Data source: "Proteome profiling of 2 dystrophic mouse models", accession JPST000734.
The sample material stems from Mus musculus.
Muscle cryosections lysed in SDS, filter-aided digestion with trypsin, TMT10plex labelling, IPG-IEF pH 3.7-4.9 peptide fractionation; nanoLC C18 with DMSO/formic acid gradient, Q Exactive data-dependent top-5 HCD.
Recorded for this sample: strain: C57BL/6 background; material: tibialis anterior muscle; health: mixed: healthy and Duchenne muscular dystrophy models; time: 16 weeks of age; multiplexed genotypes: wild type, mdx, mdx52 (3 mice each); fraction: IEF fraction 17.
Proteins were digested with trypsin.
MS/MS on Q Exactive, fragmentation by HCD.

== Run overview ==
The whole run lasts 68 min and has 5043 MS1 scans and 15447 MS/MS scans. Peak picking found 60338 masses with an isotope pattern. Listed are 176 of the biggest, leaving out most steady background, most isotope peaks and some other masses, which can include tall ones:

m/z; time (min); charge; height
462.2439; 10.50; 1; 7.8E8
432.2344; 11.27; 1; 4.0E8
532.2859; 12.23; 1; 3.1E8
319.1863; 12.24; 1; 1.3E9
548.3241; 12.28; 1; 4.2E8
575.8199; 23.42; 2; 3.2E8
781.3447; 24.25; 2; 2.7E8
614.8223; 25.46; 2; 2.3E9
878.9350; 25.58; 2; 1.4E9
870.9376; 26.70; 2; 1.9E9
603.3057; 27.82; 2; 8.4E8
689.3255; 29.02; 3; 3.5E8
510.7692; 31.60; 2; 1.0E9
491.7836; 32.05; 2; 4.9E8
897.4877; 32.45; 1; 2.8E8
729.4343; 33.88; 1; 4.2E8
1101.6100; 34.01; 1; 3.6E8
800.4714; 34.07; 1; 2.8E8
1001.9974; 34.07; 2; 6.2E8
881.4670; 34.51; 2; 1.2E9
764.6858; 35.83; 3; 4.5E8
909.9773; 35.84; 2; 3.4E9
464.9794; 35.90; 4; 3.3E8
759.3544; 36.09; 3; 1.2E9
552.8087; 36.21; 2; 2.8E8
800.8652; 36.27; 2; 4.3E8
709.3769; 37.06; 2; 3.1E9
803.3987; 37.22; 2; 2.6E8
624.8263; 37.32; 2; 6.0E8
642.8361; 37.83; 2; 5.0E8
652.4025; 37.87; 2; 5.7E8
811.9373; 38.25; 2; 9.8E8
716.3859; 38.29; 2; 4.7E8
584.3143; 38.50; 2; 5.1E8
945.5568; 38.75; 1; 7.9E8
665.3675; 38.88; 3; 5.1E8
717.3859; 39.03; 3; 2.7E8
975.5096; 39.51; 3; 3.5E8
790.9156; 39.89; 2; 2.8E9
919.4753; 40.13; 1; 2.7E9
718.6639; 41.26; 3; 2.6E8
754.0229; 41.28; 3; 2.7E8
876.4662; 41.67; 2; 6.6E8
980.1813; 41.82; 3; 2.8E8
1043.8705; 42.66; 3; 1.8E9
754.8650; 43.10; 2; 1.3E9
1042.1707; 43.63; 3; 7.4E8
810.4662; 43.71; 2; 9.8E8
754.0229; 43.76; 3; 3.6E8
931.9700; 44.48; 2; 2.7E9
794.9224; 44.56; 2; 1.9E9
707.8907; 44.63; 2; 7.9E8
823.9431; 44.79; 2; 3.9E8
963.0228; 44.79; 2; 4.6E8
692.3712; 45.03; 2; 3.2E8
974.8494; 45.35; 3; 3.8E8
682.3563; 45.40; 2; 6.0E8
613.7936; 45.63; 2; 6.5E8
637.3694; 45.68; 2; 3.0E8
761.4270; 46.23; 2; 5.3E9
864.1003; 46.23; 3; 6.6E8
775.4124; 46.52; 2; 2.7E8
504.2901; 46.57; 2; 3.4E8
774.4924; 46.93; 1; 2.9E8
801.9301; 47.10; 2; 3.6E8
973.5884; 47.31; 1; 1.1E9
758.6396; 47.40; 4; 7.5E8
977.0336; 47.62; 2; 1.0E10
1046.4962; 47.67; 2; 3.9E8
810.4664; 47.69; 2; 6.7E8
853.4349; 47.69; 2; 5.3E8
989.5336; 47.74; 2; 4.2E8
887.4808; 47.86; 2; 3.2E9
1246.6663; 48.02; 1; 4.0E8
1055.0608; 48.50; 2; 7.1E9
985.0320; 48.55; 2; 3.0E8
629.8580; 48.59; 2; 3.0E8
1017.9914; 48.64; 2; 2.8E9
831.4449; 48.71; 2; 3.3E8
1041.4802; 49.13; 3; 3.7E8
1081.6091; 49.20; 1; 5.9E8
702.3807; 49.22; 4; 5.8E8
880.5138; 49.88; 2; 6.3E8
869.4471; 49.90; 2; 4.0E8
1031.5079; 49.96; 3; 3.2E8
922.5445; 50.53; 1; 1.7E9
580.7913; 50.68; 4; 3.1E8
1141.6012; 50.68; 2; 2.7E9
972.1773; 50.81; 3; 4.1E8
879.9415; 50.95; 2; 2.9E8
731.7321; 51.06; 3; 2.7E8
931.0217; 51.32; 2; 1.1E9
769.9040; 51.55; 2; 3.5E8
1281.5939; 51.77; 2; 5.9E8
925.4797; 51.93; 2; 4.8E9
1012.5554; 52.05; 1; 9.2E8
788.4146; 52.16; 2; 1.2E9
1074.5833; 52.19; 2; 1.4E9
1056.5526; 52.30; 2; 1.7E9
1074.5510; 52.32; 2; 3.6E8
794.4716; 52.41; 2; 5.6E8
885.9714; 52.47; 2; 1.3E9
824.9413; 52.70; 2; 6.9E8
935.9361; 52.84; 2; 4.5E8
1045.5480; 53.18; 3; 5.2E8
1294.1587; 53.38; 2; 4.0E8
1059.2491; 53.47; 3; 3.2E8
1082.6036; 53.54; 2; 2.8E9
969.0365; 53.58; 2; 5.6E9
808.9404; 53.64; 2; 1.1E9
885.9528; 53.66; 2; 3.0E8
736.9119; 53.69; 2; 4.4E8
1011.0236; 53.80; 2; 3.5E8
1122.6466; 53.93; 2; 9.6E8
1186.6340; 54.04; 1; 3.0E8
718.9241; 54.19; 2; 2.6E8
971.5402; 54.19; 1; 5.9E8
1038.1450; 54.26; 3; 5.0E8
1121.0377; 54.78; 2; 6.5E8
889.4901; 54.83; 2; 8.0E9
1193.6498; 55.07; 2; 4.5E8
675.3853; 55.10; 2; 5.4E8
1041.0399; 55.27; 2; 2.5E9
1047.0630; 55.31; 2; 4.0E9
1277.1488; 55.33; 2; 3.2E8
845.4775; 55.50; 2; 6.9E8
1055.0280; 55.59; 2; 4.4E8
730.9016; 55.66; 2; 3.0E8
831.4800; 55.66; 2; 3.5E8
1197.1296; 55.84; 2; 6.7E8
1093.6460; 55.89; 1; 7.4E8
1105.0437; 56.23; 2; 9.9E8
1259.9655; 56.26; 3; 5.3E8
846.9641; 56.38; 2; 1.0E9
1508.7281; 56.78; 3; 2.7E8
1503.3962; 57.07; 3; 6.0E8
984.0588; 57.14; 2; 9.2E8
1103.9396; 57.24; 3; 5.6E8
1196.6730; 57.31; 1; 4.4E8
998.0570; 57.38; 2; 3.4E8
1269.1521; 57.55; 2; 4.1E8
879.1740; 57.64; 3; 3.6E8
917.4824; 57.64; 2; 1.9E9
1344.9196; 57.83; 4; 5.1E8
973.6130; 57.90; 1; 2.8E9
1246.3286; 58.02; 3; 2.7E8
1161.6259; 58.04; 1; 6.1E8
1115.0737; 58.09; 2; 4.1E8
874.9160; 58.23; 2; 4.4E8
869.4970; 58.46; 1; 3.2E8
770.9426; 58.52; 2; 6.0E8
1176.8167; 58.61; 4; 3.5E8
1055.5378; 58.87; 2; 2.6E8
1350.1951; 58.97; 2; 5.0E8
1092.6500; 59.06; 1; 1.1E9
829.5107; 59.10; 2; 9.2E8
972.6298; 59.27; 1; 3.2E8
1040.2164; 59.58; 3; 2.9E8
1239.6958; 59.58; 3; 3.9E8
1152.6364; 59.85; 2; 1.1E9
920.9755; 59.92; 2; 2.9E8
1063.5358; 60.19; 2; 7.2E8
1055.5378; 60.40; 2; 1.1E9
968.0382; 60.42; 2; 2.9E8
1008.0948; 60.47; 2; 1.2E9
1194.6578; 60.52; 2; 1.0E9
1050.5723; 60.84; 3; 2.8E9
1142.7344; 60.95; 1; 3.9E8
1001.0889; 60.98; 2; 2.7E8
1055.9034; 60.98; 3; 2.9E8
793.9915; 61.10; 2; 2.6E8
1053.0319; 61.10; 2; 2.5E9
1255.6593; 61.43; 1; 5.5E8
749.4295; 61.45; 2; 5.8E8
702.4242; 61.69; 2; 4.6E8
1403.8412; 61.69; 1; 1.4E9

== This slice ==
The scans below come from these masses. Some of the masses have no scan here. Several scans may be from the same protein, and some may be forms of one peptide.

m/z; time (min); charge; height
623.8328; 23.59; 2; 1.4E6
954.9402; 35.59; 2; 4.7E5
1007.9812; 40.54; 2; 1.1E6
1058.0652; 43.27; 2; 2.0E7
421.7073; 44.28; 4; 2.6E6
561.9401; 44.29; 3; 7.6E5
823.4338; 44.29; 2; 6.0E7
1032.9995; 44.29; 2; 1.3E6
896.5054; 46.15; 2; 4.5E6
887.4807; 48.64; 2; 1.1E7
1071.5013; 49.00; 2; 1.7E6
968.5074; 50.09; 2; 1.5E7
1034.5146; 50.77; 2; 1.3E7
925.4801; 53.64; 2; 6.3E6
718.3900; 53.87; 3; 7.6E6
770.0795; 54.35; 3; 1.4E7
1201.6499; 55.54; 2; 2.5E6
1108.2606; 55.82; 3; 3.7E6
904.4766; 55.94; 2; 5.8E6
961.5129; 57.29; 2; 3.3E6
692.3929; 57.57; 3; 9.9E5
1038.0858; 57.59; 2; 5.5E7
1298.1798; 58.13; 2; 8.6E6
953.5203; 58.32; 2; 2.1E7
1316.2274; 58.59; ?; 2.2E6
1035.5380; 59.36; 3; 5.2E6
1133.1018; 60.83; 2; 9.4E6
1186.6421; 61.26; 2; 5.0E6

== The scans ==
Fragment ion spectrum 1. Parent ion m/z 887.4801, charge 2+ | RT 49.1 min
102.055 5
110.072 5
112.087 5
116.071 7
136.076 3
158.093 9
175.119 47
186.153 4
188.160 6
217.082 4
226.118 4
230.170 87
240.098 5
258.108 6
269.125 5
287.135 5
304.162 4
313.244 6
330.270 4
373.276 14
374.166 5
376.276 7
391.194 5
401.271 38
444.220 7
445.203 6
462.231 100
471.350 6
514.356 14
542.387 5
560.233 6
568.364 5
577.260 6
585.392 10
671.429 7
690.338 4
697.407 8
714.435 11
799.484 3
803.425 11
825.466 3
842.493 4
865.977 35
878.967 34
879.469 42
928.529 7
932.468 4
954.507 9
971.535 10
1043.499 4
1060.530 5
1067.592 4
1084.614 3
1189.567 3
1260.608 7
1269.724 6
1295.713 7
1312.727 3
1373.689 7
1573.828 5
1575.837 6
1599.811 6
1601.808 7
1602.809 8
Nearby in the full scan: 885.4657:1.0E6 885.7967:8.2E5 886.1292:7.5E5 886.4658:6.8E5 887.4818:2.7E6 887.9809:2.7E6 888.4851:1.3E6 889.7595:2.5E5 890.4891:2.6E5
ID: (tmt)-KLAEQELLDSNER (0.70) or anything else (0.30)
Source protein: Myosin-3 (Myh3, P13541), if the peptide is right
Ions assigned:
175.119 y1 +R
304.162 y2 +E
471.350 b2 +(tmt)-KL
542.387 b3 +A
671.429 b4 +E
799.484 b5 +Q
928.529 b6 +E
1269.724 b9 +LLD
158.093 y1-NH3
287.135 y2-NH3
330.270 a1
878.967 precursor-NH3++
102.055 Imm-E
112.087 Imm-R-NH3
230.170 cleaved tag
879.469 precursor-NH3++ isotope

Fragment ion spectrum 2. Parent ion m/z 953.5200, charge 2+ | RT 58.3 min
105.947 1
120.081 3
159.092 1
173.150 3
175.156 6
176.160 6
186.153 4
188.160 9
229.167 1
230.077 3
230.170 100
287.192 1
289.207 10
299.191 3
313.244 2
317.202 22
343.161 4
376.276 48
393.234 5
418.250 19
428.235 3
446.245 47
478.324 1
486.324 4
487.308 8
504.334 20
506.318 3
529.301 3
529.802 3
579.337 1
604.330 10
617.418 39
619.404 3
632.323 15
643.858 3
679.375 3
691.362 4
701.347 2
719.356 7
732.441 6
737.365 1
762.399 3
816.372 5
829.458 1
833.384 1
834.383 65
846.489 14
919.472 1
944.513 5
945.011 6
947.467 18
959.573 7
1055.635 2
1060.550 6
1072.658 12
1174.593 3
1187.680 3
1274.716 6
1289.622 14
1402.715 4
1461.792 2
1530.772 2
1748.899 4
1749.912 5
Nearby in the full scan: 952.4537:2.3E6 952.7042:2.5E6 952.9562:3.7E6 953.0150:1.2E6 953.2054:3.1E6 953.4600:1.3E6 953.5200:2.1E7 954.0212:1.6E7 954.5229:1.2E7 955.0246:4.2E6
ID: (tmt)-SEWSDLLNDLQK(tmt) (0.99)
Source protein: ATP-dependent 6-phosphofructokinase, muscle type (Pfkm, P47857)
Ions assigned:
376.276 y1 +K(tmt)
504.334 y2 +Q
617.418 y3 +L
732.441 y4 +D
846.489 y5 +N
959.573 y6 +L
1072.658 y7 +L
1187.680 y8 +D
1274.716 y9 +S
317.202 b1 +(tmt)-S
446.245 b2 +E
632.323 b3 +W
719.356 b4 +S
834.383 b5 +D
947.467 b6 +L
1060.550 b7 +L
1174.593 b8 +N
1289.622 b9 +D
1402.715 b10 +L
1530.772 b11 +Q
486.324 y2-H2O
487.308 y2-NH3
829.458 y5-NH3
1055.635 y7-NH3
428.235 b2-H2O
701.347 b4-H2O
816.372 b5-H2O
289.207 a1
418.250 a2
604.330 a3
691.362 a4
919.472 a6
944.513 precursor-H2O++
945.011 precursor-NH3++
230.077 ND internal
343.161 LND internal
159.092 Imm-W
230.170 cleaved tag

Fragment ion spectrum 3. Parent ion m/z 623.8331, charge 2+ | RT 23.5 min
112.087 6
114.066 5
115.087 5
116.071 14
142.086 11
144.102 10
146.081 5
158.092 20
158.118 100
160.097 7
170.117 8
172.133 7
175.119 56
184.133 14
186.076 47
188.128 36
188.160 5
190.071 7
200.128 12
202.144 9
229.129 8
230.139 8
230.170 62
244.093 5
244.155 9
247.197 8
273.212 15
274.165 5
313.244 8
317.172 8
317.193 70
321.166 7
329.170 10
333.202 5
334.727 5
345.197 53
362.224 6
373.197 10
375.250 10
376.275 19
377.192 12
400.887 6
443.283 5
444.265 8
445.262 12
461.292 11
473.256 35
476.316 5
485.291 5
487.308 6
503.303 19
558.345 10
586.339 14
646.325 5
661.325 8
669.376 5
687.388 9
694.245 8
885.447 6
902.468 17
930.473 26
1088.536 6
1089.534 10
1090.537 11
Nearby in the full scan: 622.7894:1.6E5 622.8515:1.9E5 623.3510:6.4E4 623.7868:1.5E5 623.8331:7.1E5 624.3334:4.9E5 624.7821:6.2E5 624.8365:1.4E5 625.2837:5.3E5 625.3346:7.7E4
ID: (tmt)-DQITAGN(deam)AAR (0.99)
Source protein: Bifunctional phosphoribosylaminoimidazole carboxylase/phosphoribosylaminoimidazole succinocarboxamide synthetase (Paics, Q9DCL9)
Ions assigned:
175.119 y1 +R
317.193 y3 +AA
661.325 y7
902.468 y9 +QI
345.197 b1 +(tmt)-D
473.256 b2 +Q
586.339 b3 +I
687.388 b4 +T
930.473 b7 +AGN(deam)
158.092 y1-NH3
229.129 y2-NH3
885.447 y9-NH3
669.376 b4-H2O
445.262 a2
558.345 a3
244.093 AGN(deam) internal
112.087 Imm-R-NH3
230.170 cleaved tag

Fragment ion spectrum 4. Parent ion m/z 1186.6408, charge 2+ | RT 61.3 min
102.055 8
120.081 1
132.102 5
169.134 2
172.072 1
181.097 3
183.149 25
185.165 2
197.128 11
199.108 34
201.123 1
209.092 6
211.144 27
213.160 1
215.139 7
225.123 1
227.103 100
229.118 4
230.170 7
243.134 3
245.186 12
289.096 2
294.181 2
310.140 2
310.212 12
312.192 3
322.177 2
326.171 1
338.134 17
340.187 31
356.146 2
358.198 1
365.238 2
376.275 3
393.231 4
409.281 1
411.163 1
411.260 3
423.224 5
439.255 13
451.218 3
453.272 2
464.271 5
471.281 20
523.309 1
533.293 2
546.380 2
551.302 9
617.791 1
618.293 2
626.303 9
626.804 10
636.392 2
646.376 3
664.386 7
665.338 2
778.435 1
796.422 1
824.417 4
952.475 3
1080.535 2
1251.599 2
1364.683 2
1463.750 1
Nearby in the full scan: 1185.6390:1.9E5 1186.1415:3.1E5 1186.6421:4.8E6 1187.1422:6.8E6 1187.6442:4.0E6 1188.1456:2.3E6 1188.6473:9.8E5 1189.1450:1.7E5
ID: (tmt)-YASIC(cam)QQNGIVPIVEPEIL (0.99)
Source protein: Fructose-bisphosphate aldolase A (Aldoa, P05064) (or a close relative)
Ions assigned:
132.102 y1 +L
245.186 y2 +I
471.281 y4 +PE
393.231 b1 +(tmt)-Y
464.271 b2 +A
551.302 b3 +S
664.386 b4 +I
824.417 b5 +C(cam)
952.475 b6 +Q
1080.535 b7 +Q
1251.599 b9 +NG
1364.683 b10 +I
1463.750 b11 +V
453.272 y4-H2O
533.293 b3-H2O
646.376 b4-H2O
365.238 a1
523.309 a3
636.392 a4
796.422 a5
102.055 Imm-E
230.170 cleaved tag

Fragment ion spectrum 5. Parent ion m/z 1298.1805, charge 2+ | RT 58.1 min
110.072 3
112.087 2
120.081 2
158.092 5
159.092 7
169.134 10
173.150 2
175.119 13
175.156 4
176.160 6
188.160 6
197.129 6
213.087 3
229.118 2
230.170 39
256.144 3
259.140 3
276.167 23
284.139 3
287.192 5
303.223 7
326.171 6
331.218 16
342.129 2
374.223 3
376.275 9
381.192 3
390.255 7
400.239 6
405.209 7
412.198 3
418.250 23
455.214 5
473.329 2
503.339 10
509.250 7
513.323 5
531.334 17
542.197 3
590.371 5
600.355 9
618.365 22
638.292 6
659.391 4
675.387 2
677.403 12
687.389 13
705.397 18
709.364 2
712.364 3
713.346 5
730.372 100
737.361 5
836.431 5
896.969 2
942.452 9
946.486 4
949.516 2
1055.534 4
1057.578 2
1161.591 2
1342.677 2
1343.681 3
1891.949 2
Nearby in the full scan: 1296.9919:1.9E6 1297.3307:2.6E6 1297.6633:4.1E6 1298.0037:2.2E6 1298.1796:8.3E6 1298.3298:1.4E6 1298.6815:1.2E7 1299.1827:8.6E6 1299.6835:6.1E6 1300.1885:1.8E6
ID: (tmt)-TSLSSPPWQEVVLPDPVEETR (0.99)
Source protein: Large ribosomal subunit protein bL21m (Mrpl21, Q9D1N9)
Ions assigned:
175.119 y1 +R
276.167 y2 +T
405.209 y3 +E
730.372 y6 +PVE
942.452 y8 +PD
1055.534 y9 +L
331.218 b1 +(tmt)-T
418.250 b2 +S
531.334 b3 +L
618.365 b4 +S
705.397 b5 +S
1342.677 b10
158.092 y1-NH3
259.140 y2-NH3
712.364 y6-H2O
713.346 y6-NH3
400.239 b2-H2O
513.323 b3-H2O
600.355 b4-H2O
687.389 b5-H2O
303.223 a1
390.255 a2
503.339 a3
590.371 a4
677.403 a5
169.134 PV-CO internal
197.129 PV internal
213.087 PD internal
229.118 EV internal
256.144 PW-CO internal
284.139 PW internal
326.171 LPD internal
381.192 PPW internal
412.198 PWQ internal
455.214 PVEE internal
509.250 PPWQ internal
638.292 PPWQE internal
737.361 PPWQEV internal
112.087 Imm-R-NH3
159.092 Imm-W
230.170 cleaved tag
1343.681 b10 isotope

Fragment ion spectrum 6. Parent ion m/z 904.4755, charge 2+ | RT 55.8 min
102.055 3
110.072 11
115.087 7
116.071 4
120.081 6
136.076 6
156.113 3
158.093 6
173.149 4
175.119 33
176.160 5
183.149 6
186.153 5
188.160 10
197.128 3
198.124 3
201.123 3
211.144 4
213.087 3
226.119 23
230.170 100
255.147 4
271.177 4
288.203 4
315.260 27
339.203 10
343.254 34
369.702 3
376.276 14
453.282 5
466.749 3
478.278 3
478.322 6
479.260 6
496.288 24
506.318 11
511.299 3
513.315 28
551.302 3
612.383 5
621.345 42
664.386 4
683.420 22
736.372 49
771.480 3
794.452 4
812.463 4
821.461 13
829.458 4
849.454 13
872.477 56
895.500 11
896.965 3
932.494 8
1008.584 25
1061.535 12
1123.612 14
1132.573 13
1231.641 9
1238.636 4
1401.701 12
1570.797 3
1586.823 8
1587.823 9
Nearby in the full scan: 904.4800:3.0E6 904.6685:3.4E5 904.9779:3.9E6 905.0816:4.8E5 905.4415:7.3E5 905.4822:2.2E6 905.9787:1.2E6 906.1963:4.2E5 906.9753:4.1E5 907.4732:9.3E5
ID: (tmt)-LYDDIM(ox)EAVPQLR (0.99)
Source protein: Probable proline--tRNA ligase, mitochondrial (Pars2, Q8CFI5)
Ions assigned:
175.119 y1 +R
288.203 y2 +L
513.315 y4 +PQ
612.383 y5 +V
683.420 y6 +A
812.463 y7 +E
343.254 b1 +(tmt)-L
506.318 b2 +Y
621.345 b3 +D
736.372 b4 +D
849.454 b5 +I
158.093 y1-NH3
271.177 y2-NH3
496.288 y4-NH3
794.452 y7-H2O
895.500 y8-CH4SO
1008.584 y9-CH4SO
1123.612 y10-CH4SO
1238.636 y11-CH4SO
1401.701 y12-CH4SO
932.494 b6-CH4SO
1061.535 b7-CH4SO
1132.573 b8-CH4SO
1231.641 b9-CH4SO
315.260 a1
478.322 a2
821.461 a5
872.477 precursor-CH4SO++
197.128 VP internal
198.124 PQ-CO internal
226.119 PQ internal
339.203 PQL internal
102.055 Imm-E
136.076 Imm-Y
230.170 cleaved tag

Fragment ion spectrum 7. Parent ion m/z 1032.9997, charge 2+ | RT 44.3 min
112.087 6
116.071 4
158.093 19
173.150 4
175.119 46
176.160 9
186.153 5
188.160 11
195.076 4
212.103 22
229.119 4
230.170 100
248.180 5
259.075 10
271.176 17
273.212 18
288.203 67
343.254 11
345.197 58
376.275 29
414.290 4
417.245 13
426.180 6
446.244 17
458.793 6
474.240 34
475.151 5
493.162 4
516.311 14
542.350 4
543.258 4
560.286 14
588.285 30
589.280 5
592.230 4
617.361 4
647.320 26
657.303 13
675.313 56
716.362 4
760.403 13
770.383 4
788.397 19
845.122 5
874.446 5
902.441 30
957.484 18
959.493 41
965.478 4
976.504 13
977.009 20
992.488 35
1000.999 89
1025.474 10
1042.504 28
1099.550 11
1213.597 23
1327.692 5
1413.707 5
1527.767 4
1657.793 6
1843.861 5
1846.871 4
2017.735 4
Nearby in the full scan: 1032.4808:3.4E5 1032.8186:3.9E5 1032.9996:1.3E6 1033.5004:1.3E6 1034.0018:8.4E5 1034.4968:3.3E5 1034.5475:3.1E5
ID: (tmt)-DENSINGM(ox)PNMTVELR (0.98)
Source protein: Glycogen debranching enzyme (Agl, F8VPN4)
Ions assigned:
175.119 y1 +R
288.203 y2 +L
417.245 y3 +E
516.311 y4 +V
617.361 y5 +T
959.493 y8 +PNM
345.197 b1 +(tmt)-D
474.240 b2 +E
588.285 b3 +N
675.313 b4 +S
788.397 b5 +I
902.441 b6 +N
158.093 y1-NH3
271.176 y2-NH3
1099.550 y10-CH4SO
1213.597 y11-CH4SO
1413.707 y13-CH4SO
657.303 b4-H2O
770.383 b5-H2O
1042.504 b8-CH4SO
446.244 a2
560.286 a3
647.320 a4
760.403 a5
874.446 a6
1000.999 precursor-CH4SO++
212.103 PN internal
229.119 VE internal
543.258 PNMTV internal
112.087 Imm-R-NH3
230.170 cleaved tag

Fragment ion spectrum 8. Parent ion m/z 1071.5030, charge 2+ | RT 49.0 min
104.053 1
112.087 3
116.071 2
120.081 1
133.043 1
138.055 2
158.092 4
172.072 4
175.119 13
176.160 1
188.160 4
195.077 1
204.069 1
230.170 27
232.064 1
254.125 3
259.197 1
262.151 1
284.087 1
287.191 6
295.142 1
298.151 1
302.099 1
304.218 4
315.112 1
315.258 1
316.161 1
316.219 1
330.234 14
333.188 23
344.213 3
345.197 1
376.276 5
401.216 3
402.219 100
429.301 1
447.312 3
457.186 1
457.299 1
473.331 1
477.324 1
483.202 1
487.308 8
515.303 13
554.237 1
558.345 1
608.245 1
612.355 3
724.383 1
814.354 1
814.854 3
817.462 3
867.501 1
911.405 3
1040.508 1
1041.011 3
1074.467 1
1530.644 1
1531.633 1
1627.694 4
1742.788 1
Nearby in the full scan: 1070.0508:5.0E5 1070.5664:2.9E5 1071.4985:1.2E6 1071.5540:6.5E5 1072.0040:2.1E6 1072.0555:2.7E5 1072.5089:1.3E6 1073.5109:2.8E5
ID: (tmt)-GDIPPGC(cam)AAYGFVC(cam)DGTR (0.99)
Source protein: Host cell factor 1 (Hcfc1, Q61191)
Ions assigned:
175.119 y1 +R
333.188 y3 +GT
608.245 y5 +C(cam)D
911.405 y8 +GFV
1074.467 y9 +Y
1530.644 y14
1627.694 y15 +P
814.354 y15++
287.191 b1 +(tmt)-G
402.219 b2 +D
515.303 b3 +I
612.355 b4 +P
158.092 y1-NH3
316.161 y3-NH3
259.197 a1
487.308 a3
315.112 PGC(cam) internal
457.186 PGC(cam)AA internal
483.202 PPGC(cam)A internal
554.237 PPGC(cam)AA internal
112.087 Imm-R-NH3
120.081 Imm-F
133.043 Imm-C(cam)
230.170 cleaved tag

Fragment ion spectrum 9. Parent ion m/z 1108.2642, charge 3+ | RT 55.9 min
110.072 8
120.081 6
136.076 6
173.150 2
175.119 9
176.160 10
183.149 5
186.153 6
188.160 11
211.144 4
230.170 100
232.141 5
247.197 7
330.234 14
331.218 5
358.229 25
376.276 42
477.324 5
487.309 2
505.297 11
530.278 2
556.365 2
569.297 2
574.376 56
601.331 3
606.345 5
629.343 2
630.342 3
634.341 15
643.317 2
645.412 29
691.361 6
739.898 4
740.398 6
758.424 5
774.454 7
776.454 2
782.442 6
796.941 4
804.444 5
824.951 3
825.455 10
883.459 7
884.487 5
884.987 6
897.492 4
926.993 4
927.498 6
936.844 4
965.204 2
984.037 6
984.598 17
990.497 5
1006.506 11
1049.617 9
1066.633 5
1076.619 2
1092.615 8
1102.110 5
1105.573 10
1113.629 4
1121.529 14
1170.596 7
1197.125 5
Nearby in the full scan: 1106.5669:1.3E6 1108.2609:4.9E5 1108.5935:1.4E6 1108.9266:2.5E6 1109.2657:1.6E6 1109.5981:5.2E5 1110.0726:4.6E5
ID: (tmt)-QFEGLSDDK(tmt)LGFGLEDEPLEAPTK(tmt) (0.99)
Source protein: Erlin-2 (Erlin2, Q8BFZ9)
Ions assigned:
376.276 y1 +K(tmt)
477.324 y2 +T
574.376 y3 +P
645.412 y4 +A
774.454 y5 +E
984.598 y7 +PL
1113.629 y8 +E
358.229 b1 +(tmt)-Q
505.297 b2 +F
634.341 b3 +E
691.361 b4 +G
804.444 b5 +L
1006.506 b7 +SD
1121.529 b8 +D
739.898 b9++ +K(tmt)
824.951 b11++ +LG
926.993 b13++ +FG
1105.573 b16++ +LED
556.365 y3-H2O
1092.615 y16-H2O++
330.234 a1
606.345 a3
776.454 a5
183.149 PL-CO internal
211.144 PL internal
120.081 Imm-F
230.170 cleaved tag
740.398 b9++ isotope
927.498 b13++ isotope

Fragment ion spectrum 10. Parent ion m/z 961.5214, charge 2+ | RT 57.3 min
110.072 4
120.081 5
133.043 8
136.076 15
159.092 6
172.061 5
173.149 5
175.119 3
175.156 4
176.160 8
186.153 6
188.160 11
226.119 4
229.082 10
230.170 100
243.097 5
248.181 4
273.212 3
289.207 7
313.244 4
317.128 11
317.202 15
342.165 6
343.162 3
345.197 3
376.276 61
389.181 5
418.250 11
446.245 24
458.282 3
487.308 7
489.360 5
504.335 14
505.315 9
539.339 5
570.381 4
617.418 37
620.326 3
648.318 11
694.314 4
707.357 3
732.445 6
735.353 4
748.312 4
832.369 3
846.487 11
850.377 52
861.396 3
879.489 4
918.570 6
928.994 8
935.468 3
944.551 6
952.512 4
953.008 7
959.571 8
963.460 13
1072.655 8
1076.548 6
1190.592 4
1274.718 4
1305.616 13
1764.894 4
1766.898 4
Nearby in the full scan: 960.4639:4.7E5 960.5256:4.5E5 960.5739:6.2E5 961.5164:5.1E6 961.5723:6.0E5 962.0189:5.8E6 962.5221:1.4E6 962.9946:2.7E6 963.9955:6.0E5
Against scan 2, this peptide measures about 16.00 Da heavier. Shared peaks include scan 2's y1, y2, y3, y4, y5, y6, y7 and y9. Moved by the same mass: that scan's b3 to 648.318, b4 to 735.353, b5 to 850.377, b6 to 963.460, b7 to 1076.548.
ID: (tmt)-SEW(ox)SDLLNDLQK(tmt) (0.90)
Source protein: ATP-dependent 6-phosphofructokinase, muscle type (Pfkm, P47857)
Ions assigned:
376.276 y1 +K(tmt)
504.335 y2 +Q
617.418 y3 +L
732.445 y4 +D
846.487 y5 +N
959.571 y6 +L
1072.655 y7 +L
1274.718 y9 +SD
317.202 b1 +(tmt)-S
446.245 b2 +E
648.318 b3 +W(ox)
735.353 b4 +S
850.377 b5 +D
963.460 b6 +L
1076.548 b7 +L
1190.592 b8 +N
1305.616 b9 +D
487.308 y2-NH3
832.369 b5-H2O
289.207 a1
418.250 a2
620.326 a3
707.357 a4
935.468 a6
952.512 precursor-H2O++
953.008 precursor-NH3++
343.162 LND internal
159.092 Imm-W
230.170 cleaved tag

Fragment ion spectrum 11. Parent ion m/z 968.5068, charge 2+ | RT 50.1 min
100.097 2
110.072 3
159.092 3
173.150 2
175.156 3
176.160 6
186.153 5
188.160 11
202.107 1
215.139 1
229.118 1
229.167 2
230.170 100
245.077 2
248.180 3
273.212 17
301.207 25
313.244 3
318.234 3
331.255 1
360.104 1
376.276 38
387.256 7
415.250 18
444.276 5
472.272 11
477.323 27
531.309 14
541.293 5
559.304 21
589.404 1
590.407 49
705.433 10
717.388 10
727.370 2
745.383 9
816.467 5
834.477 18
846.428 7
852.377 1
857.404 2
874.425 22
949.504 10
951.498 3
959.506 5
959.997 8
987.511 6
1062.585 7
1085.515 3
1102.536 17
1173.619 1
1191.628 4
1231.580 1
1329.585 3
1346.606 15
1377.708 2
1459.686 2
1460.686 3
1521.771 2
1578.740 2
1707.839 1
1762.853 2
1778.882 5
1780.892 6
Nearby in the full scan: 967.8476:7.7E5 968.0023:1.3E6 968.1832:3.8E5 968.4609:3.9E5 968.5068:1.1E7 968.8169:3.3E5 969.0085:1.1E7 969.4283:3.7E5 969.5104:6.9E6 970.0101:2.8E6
ID: (tmt)-ANGSWELDEDLTK(tmt) (0.99)
Source protein: von Willebrand factor A domain-containing protein 5A (Vwa5a, Q99KC8)
Ions assigned:
376.276 y1 +K(tmt)
477.323 y2 +T
590.407 y3 +L
705.433 y4 +D
834.477 y5 +E
949.504 y6 +D
1062.585 y7 +L
1191.628 y8 +E
1377.708 y9 +W
1521.771 y11 +GS
301.207 b1 +(tmt)-A
415.250 b2 +N
472.272 b3 +G
559.304 b4 +S
745.383 b5 +W
874.425 b6 +E
987.511 b7 +L
1102.536 b8 +D
1231.580 b9 +E
1346.606 b10 +D
1459.686 b11 +L
816.467 y5-H2O
1173.619 y8-H2O
541.293 b4-H2O
727.370 b5-H2O
857.404 b6-NH3
1085.515 b8-NH3
1329.585 b10-NH3
273.212 a1
387.256 a2
444.276 a3
531.309 a4
717.388 a5
846.428 a6
959.506 precursor-H2O++
959.997 precursor-NH3++
215.139 LT internal
229.118 LD internal
245.077 DE internal
360.104 DED internal
159.092 Imm-W
230.170 cleaved tag
1460.686 b11 isotope

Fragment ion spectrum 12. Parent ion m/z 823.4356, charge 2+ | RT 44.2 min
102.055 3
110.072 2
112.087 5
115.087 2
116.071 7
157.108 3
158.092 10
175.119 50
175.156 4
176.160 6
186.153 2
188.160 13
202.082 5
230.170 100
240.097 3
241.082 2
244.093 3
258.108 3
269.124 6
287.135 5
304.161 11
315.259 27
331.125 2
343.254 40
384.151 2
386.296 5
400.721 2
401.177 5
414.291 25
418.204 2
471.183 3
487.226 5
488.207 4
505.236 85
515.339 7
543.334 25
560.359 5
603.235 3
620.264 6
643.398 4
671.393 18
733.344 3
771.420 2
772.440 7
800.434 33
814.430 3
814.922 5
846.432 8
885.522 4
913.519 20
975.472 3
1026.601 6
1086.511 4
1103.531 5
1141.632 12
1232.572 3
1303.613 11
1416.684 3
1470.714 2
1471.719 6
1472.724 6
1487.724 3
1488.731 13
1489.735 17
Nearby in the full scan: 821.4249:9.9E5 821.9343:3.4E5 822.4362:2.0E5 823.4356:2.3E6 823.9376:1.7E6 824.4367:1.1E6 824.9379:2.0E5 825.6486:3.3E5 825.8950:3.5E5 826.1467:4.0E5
ID: (tmt)-LAEQELLDSNER (0.99)
Source protein: Myosin-3 (Myh3, P13541)
Ions assigned:
175.119 y1 +R
304.161 y2 +E
418.204 y3 +N
505.236 y4 +S
620.264 y5 +D
733.344 y6 +L
846.432 y7 +L
975.472 y8 +E
1103.531 y9 +Q
1232.572 y10 +E
1303.613 y11 +A
343.254 b1 +(tmt)-L
414.291 b2 +A
543.334 b3 +E
671.393 b4 +Q
800.434 b5 +E
913.519 b6 +L
1026.601 b7 +L
1141.632 b8 +D
157.108 y1-H2O
158.092 y1-NH3
287.135 y2-NH3
401.177 y3-NH3
487.226 y4-H2O
488.207 y4-NH3
603.235 y5-NH3
1086.511 y9-NH3
315.259 a1
386.296 a2
515.339 a3
643.398 a4
772.440 a5
885.522 a6
814.430 precursor-H2O++
814.922 precursor-NH3++
202.082 SN internal
240.097 EQ-H2O internal
244.093 NE internal
258.108 EQ internal
331.125 SNE internal
102.055 Imm-E
112.087 Imm-R-NH3
230.170 cleaved tag

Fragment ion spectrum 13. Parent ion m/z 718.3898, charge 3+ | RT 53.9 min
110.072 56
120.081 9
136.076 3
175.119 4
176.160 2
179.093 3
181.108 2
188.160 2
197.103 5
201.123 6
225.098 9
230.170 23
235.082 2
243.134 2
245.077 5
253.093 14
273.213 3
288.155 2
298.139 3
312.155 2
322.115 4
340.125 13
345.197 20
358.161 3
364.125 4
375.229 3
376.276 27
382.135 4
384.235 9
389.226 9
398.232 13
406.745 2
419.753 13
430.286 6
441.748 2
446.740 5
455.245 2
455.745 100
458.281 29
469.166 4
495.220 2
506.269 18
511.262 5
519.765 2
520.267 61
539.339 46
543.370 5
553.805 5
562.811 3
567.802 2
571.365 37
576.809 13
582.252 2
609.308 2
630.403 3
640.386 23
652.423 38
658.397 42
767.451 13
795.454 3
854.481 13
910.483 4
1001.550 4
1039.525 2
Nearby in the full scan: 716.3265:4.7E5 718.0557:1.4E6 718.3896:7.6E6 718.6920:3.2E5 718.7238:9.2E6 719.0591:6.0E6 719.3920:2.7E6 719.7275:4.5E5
ID: (tmt)-DLISHDELFSDIYK(tmt) (0.99)
Source protein: Translationally-controlled tumor protein (Tpt1, P63028)
Ions assigned:
376.276 y1 +K(tmt)
539.339 y2 +Y
652.423 y3 +I
767.451 y4 +D
854.481 y5 +S
1001.550 y6 +F
345.197 b1 +(tmt)-D
458.281 b2 +L
571.365 b3 +I
658.397 b4 +S
795.454 b5 +H
398.232 b5++
910.483 b6 +D
455.745 b6++
1039.525 b7 +E
520.267 b7++
576.809 b8++ +L
640.386 b4-H2O
389.226 b5-H2O++
446.740 b6-H2O++
511.262 b7-H2O++
567.802 b8-H2O++
430.286 a2
543.370 a3
630.403 a4
197.103 SH-CO internal
201.123 IS internal
225.098 SH internal
243.134 EL internal
245.077 DE internal
253.093 HD internal
322.115 SHD-H2O internal
340.125 SHD internal
358.161 DEL internal
364.125 HDE-H2O internal
382.135 HDE internal
469.166 SHDE internal
495.220 HDEL internal
110.072 Imm-H
120.081 Imm-F
136.076 Imm-Y
230.170 cleaved tag

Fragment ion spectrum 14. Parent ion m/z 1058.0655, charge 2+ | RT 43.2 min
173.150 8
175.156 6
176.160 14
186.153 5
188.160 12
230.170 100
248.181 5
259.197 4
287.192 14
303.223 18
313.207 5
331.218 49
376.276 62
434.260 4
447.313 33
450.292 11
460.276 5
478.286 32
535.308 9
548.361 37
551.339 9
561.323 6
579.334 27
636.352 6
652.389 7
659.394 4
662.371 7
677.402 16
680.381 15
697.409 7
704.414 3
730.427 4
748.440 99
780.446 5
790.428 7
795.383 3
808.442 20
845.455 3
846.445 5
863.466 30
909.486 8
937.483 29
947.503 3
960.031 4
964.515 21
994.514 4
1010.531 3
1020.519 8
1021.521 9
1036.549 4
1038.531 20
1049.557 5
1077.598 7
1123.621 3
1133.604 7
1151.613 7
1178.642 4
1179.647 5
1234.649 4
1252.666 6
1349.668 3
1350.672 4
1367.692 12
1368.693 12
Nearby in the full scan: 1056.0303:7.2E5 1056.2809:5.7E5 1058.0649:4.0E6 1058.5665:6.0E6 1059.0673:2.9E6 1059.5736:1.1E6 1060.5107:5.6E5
ID: (tmt)-TFTTQETITN(deam)AETAK(tmt) (0.99)
Source protein: Glucose-6-phosphate isomerase (Gpi, P06745)
Ions assigned:
376.276 y1 +K(tmt)
447.313 y2 +A
548.361 y3 +T
677.402 y4 +E
748.440 y5 +A
863.466 y6 +N(deam)
964.515 y7 +T
1077.598 y8 +I
1178.642 y9 +T
331.218 b1 +(tmt)-T
478.286 b2 +F
579.334 b3 +T
680.381 b4 +T
808.442 b5 +Q
937.483 b6 +E
1038.531 b7 +T
1151.613 b8 +I
1252.666 b9 +T
1367.692 b10 +N(deam)
659.394 y4-H2O
730.427 y5-H2O
845.455 y6-H2O
846.445 y6-NH3
460.276 b2-H2O
561.323 b3-H2O
662.371 b4-H2O
790.428 b5-H2O
1020.519 b7-H2O
1133.604 b8-H2O
1234.649 b9-H2O
1349.668 b10-H2O
1350.672 b10-NH3
303.223 a1
450.292 a2
551.339 a3
652.389 a4
780.446 a5
909.486 a6
1010.531 a7
1123.621 a8
1049.557 precursor-NH3++
230.170 cleaved tag
1021.521 b7-H2O isotope
1179.647 y9 isotope
1368.693 b10 isotope

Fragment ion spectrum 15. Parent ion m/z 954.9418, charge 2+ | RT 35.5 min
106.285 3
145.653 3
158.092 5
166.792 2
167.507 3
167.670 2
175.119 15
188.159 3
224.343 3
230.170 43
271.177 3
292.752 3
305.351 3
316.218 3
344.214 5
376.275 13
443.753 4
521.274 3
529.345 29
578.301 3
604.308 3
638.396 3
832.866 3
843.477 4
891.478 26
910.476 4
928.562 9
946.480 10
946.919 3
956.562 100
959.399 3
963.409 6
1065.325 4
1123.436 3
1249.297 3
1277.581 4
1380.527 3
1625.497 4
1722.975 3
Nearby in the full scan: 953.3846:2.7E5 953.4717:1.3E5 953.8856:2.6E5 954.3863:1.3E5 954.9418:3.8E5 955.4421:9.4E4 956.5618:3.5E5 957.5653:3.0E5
ID: (tmt)-NC(cam)QSEDC(cam)AADLQLR (0.90)
Source protein: Integrin alpha-9 (Itga9, B8JK39)
Ions assigned:
175.119 y1 +R
529.345 y4 +LQL
946.480 y8
1277.581 y11 +SED
344.214 b1 +(tmt)-N
963.409 b6
1123.436 b7 +C(cam)
1380.527 b10 +AAD
158.092 y1-NH3
271.177 y2-NH3
316.218 a1
604.308 a3
230.170 cleaved tag

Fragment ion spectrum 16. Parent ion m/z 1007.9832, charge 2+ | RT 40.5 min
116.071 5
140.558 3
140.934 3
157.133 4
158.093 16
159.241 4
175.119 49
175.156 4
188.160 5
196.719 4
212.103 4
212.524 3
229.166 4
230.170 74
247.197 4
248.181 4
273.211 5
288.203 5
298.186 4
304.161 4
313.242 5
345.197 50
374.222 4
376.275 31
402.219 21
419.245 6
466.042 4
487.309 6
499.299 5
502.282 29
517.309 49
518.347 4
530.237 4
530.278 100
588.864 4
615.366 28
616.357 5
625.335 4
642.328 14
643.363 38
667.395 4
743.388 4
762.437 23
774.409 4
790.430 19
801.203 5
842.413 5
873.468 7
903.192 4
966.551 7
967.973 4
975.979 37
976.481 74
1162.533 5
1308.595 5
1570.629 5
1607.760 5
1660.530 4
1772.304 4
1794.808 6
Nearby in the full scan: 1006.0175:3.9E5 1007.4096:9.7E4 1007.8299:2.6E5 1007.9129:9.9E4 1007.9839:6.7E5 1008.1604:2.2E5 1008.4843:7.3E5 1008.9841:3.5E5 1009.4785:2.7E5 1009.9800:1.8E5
ID: (tmt)-DGQIFM(ox)SAC(cam)QDQTIR (0.99)
Source protein: DDB1- and CUL4-associated factor 11 (Dcaf11, Q91VU6)
Ions assigned:
175.119 y1 +R
288.203 y2 +I
517.309 y4 +QT
345.197 b1 +(tmt)-D
402.219 b2 +G
530.278 b3 +Q
643.363 b4 +I
790.430 b5 +F
158.093 y1-NH3
499.299 y4-H2O
1308.595 y11-CH4SO
873.468 b6-CH4SO
374.222 a2
502.282 a3
615.366 a4
762.437 a5
975.979 precursor-CH4SO++
230.170 cleaved tag
976.481 precursor-CH4SO++ isotope

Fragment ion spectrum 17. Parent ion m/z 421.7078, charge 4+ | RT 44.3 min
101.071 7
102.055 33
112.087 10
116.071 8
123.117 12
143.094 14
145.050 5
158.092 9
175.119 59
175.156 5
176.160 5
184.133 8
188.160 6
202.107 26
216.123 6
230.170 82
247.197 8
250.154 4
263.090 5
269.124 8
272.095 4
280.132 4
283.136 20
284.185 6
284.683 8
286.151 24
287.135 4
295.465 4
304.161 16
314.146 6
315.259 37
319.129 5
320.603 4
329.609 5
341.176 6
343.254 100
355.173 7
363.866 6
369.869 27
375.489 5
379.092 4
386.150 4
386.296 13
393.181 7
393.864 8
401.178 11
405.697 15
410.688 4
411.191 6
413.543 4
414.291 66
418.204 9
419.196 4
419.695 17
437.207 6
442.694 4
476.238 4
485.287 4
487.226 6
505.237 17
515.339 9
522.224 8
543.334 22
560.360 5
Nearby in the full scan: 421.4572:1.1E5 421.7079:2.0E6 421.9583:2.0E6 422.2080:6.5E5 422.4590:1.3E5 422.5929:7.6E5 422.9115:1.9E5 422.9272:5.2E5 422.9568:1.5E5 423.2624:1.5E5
Against scan 12, this peptide measures about 37.95 Da heavier. Recurring here: scan 12's b1, b2, b3, y1, y2, y3 and y4.
ID: (tmt)-LAEQELLDSNER + a calcium ion in place of two protons (+37.947 Da) (site open) (0.90)
Source protein: Myosin-3 (Myh3, P13541)
Ions assigned:
175.119 y1 +R
304.161 y2 +E
418.204 y3 +N
505.237 y4 +S
329.609 y5++ +D(ca)
386.150 y6++ +L
442.694 y7++ +L
343.254 b1 +(tmt)-L
414.291 b2 +A
543.334 b3 +E
158.092 y1-NH3
286.151 y2-H2O
287.135 y2-NH3
401.178 y3-NH3
487.226 y4-H2O
320.603 y5-H2O++
315.259 a1
386.296 a2
515.339 a3
101.071 Imm-Q
102.055 Imm-E
112.087 Imm-R-NH3
230.170 cleaved tag

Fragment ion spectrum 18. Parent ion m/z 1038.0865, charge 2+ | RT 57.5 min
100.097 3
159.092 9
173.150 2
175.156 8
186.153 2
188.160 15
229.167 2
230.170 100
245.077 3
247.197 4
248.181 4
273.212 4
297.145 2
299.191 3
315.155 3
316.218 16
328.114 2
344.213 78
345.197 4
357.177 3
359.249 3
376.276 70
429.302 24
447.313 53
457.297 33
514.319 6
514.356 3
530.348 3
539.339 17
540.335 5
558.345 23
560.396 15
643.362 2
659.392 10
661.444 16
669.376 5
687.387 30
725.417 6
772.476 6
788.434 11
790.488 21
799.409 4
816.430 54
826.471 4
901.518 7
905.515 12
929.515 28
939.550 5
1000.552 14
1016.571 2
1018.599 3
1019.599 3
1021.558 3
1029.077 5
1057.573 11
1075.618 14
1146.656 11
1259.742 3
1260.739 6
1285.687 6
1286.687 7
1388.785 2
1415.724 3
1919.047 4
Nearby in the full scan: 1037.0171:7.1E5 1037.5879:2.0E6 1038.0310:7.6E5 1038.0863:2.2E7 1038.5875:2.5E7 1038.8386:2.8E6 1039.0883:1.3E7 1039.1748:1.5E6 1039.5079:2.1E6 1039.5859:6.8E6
ID: (tmt)-NLTEELAGLDETIAK(tmt) (0.99)
Source protein: Myosin-3 (Myh3, P13541)
Ions assigned:
376.276 y1 +K(tmt)
447.313 y2 +A
560.396 y3 +I
661.444 y4 +T
790.488 y5 +E
905.515 y6 +D
1018.599 y7 +L
1075.618 y8 +G
1146.656 y9 +A
1259.742 y10 +L
1388.785 y11 +E
344.213 b1 +(tmt)-N
457.297 b2 +L
558.345 b3 +T
687.387 b4 +E
816.430 b5 +E
929.515 b6 +L
1000.552 b7 +A
1057.573 b8 +G
1285.687 b10 +LD
359.249 y1-NH3
772.476 y5-H2O
540.335 b3-H2O
669.376 b4-H2O
799.409 b5-NH3
316.218 a1
429.302 a2
530.348 a3
659.392 a4
788.434 a5
901.518 a6
1029.077 precursor-H2O++
245.077 DE internal
357.177 AGLD internal
230.170 cleaved tag
1019.599 y7 isotope
1286.687 b10 isotope

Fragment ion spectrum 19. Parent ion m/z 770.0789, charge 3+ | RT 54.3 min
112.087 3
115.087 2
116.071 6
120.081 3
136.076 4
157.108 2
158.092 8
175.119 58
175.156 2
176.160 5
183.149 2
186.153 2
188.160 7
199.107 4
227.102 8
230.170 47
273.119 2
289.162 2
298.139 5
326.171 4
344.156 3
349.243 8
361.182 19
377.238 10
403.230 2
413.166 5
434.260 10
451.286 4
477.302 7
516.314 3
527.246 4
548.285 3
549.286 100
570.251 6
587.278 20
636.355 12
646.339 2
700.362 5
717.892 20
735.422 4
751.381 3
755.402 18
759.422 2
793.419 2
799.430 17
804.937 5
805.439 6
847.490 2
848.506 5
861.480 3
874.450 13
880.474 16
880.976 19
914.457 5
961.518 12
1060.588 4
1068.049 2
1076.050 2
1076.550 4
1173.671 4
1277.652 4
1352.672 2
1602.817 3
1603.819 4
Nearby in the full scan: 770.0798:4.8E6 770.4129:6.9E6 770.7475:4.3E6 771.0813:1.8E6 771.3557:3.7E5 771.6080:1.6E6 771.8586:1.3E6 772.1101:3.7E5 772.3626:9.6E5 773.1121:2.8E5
ID: (tmt)-FGDPLDYK(tmt)DVIPEADR (0.99)
Source protein: Integrin alpha-M (Itgam, P05555)
Ions assigned:
175.119 y1 +R
361.182 y3 +AD
587.278 y5 +PE
700.362 y6 +I
799.430 y7 +V
914.457 y8 +D
636.355 y9++ +K(tmt)
717.892 y10++ +Y
880.474 y13++ +PLD
377.238 b1 +(tmt)-F
434.260 b2 +G
549.286 b3 +D
646.339 b4 +P
759.422 b5 +L
874.450 b6 +D
755.402 b9++ +YK(tmt)D
804.937 b10++ +V
861.480 b11++ +I
157.108 y1-H2O
158.092 y1-NH3
273.119 y2-NH3
344.156 y3-NH3
570.251 y5-NH3
349.243 a1
199.107 PE-CO internal
227.102 PE internal
298.139 PEA internal
326.171 DPL internal
413.166 PEAD internal
735.422 YK(tmt)DV internal
751.381 DYK(tmt)D internal
961.518 PLDYK(tmt)D internal
112.087 Imm-R-NH3
120.081 Imm-F
136.076 Imm-Y
230.170 cleaved tag
805.439 b10++ isotope
880.976 y13++ isotope

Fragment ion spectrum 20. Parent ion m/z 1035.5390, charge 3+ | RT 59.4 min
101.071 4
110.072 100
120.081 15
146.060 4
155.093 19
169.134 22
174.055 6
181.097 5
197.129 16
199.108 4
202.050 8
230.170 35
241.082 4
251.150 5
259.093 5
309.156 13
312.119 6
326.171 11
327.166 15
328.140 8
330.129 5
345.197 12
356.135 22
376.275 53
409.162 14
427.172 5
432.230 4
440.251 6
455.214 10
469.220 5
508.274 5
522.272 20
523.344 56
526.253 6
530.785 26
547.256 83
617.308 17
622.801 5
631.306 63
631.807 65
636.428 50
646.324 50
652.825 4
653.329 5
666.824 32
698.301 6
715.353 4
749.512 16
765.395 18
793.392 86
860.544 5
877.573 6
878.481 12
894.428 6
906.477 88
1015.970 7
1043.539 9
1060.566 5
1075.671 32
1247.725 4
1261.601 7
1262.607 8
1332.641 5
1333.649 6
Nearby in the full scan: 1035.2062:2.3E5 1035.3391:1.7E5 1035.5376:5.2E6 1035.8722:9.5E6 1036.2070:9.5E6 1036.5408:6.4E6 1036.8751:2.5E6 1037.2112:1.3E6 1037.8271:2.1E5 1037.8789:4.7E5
ID: (tmt)-DSDVFLHW(diox)APVEEAGDPTQILFK(tmt) (0.90)
Source protein: TBC1 domain family member 17 (Tbc1d17, Q8BYH7)
Ions assigned:
376.275 y1 +K(tmt)
523.344 y2 +F
636.428 y3 +L
749.512 y4 +I
877.573 y5 +Q
1075.671 y7 +PT
1247.725 y9 +GD
345.197 b1 +(tmt)-D
432.230 b2 +S
547.256 b3 +D
646.324 b4 +V
793.392 b5 +F
906.477 b6 +L
1043.539 b7 +H
522.272 b7++
1261.601 b8 +W(diox)
631.306 b8++
1332.641 b9 +A
666.824 b9++
715.353 b10++ +P
860.544 y5-NH3
765.395 a5
878.481 a6
169.134 PV-CO internal
181.097 PT-H2O internal
197.129 PV internal
199.108 PT internal
241.082 EE-H2O internal
251.150 LH internal
259.093 EE internal
309.156 PTQ-H2O internal
312.119 EEA-H2O internal
326.171 PVE internal
327.166 PTQ internal
328.140 HW(diox)-CO internal
330.129 EEA internal
356.135 HW(diox) internal
427.172 HW(diox)A internal
440.251 PTQI internal
455.214 PVEE internal
469.220 LHW(diox) internal
526.253 PVEEA internal
101.071 Imm-Q
110.072 Imm-H
120.081 Imm-F
230.170 cleaved tag
631.807 b8++ isotope
1262.607 b8 isotope
1333.649 b9 isotope

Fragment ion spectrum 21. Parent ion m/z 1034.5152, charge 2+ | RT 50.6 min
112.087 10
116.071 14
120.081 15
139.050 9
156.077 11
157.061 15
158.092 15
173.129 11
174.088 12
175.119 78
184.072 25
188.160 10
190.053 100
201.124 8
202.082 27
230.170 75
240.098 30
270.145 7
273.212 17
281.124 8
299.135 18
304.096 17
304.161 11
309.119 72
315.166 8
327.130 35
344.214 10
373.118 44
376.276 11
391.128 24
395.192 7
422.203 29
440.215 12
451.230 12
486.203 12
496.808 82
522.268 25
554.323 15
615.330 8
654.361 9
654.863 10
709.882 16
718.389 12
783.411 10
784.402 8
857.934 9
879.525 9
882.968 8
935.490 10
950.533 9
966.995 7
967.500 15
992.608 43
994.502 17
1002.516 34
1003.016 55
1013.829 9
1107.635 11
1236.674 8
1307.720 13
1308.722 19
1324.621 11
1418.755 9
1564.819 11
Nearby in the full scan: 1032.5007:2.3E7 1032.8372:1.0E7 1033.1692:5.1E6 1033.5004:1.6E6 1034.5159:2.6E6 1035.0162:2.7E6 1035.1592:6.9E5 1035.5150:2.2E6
ID: (ac)-M(ox)NSLEQAEDLK(tmt)AFER (0.99)
Source protein: Nuclear envelope phosphatase-regulatory subunit 1 (Cnep1r1, Q3UJ81)
Ions assigned:
175.119 y1 +R
304.161 y2 +E
451.230 y3 +F
522.268 y4 +A
879.525 y5 +K(tmt)
992.608 y6 +L
1107.635 y7 +D
554.323 y7++
1236.674 y8 +E
1307.720 y9 +A
654.361 y9++
718.389 y10++ +Q
1564.819 y11 +E
882.968 y13++ +SL
190.053 b1 +(ac)-M(ox)
304.096 b2 +N
391.128 b3 +S
158.092 y1-NH3
1418.755 y10-NH3
709.882 y10-NH3++
240.098 b2-CH4SO
327.130 b3-CH4SO
373.118 b3-H2O
440.215 b4-CH4SO
486.203 b4-H2O
1002.516 precursor-CH4SO++
315.166 NSL internal
112.087 Imm-R-NH3
120.081 Imm-F
230.170 cleaved tag
654.863 y9++ isotope
1003.016 precursor-CH4SO++ isotope
1308.722 y9 isotope

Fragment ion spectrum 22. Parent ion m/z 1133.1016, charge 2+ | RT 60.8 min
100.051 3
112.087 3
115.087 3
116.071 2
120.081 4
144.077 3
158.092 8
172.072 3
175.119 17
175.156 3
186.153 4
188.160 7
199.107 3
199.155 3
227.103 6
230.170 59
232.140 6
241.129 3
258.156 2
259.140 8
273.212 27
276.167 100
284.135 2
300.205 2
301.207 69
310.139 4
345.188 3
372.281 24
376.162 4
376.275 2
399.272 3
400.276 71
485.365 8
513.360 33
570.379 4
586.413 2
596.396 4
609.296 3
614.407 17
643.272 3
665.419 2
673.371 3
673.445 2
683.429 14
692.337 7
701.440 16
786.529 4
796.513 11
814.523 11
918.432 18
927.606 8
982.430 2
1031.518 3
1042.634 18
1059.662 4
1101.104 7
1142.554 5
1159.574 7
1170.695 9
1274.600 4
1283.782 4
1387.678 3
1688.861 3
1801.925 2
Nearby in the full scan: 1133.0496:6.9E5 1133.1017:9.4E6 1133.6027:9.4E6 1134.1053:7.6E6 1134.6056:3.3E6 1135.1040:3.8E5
ID: (tmt)-AVITSLLDQIPEM(ox)FADTR (0.99)
Source protein: MKIAA0079 protein (Sec24c, Q80U83)
Ions assigned:
175.119 y1 +R
276.167 y2 +T
609.296 y5 +FAD
982.430 y8 +PEM(ox)
301.207 b1 +(tmt)-A
400.276 b2 +V
513.360 b3 +I
614.407 b4 +T
701.440 b5 +S
814.523 b6 +L
927.606 b7 +L
1042.634 b8 +D
1170.695 b9 +Q
1283.782 b10 +I
158.092 y1-NH3
258.156 y2-H2O
259.140 y2-NH3
692.337 y6-CH4SO
918.432 y8-CH4SO
1031.518 y9-CH4SO
1159.574 y10-CH4SO
1274.600 y11-CH4SO
1387.678 y12-CH4SO
1801.925 y16-CH4SO
596.396 b4-H2O
683.429 b5-H2O
796.513 b6-H2O
273.212 a1
372.281 a2
485.365 a3
586.413 a4
673.445 a5
786.529 a6
1101.104 precursor-CH4SO++
199.107 PE-CO internal
227.103 PE internal
112.087 Imm-R-NH3
120.081 Imm-F
230.170 cleaved tag

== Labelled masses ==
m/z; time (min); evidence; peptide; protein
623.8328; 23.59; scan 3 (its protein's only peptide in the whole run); (tmt)-DQITAGN(deam)AAR; Paics (rests on one peptide)
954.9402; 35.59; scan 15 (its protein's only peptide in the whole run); (tmt)-NC(cam)QSEDC(cam)AADLQLR; Itga9 (rests on one peptide)
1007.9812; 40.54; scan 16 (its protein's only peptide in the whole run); (tmt)-DGQIFM(ox)SAC(cam)QDQTIR; Dcaf11 (rests on one peptide)
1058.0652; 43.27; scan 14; (tmt)-TFTTQETITN(deam)AETAK(tmt); Gpi
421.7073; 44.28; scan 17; (tmt)-LAEQELLDSNER with a calcium ion in place of two protons (+37.947 Da) (unlocalised); Myh3
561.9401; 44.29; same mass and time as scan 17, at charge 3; (tmt)-LAEQELLDSNER plus a calcium ion in place of two protons (+37.947 Da), site not determined; Myh3
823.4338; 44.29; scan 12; (tmt)-LAEQELLDSNER; Myh3
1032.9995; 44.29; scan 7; (tmt)-DENSINGM(ox)PNMTVELR; Agl
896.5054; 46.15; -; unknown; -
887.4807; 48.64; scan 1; (tmt)-KLAEQELLDSNER (uncertain); Myh3, if the peptide is right
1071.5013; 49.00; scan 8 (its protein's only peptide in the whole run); (tmt)-GDIPPGC(cam)AAYGFVC(cam)DGTR; Hcfc1 (rests on one peptide)
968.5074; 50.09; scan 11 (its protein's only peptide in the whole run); (tmt)-ANGSWELDEDLTK(tmt); Vwa5a (rests on one peptide)
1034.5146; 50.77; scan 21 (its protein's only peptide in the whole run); (ac)-M(ox)NSLEQAEDLK(tmt)AFER; Cnep1r1 (rests on one peptide)
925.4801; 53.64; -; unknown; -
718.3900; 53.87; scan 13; (tmt)-DLISHDELFSDIYK(tmt); Tpt1
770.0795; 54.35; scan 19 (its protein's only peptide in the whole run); (tmt)-FGDPLDYK(tmt)DVIPEADR; Itgam (rests on one peptide)
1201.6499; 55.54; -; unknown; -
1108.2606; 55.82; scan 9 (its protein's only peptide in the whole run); (tmt)-QFEGLSDDK(tmt)LGFGLEDEPLEAPTK(tmt); Erlin2 (rests on one peptide)
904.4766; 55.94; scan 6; (tmt)-LYDDIM(ox)EAVPQLR; Pars2
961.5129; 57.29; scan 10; (tmt)-SEW(ox)SDLLNDLQK(tmt); Pfkm
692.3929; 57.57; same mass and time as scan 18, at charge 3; (tmt)-NLTEELAGLDETIAK(tmt); Myh3
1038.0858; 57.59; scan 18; (tmt)-NLTEELAGLDETIAK(tmt); Myh3
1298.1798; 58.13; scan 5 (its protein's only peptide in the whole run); (tmt)-TSLSSPPWQEVVLPDPVEETR; Mrpl21 (rests on one peptide)
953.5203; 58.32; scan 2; (tmt)-SEWSDLLNDLQK(tmt); Pfkm
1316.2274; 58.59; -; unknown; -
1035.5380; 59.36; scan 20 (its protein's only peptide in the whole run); (tmt)-DSDVFLHW(diox)APVEEAGDPTQILFK(tmt); Tbc1d17 (rests on one peptide)
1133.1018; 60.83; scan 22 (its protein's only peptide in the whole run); (tmt)-AVITSLLDQIPEM(ox)FADTR; Sec24c (rests on one peptide)
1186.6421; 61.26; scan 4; (tmt)-YASIC(cam)QQNGIVPIVEPEIL; Aldoa (or a close relative)

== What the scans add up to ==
- Scans 12, 17 and 18: 2 peptides of Myosin-3 (Myh3, P13541). These scans cover residues 978-992 and 1702-1713 of its 1940 residues. Scan 1 may belong here too.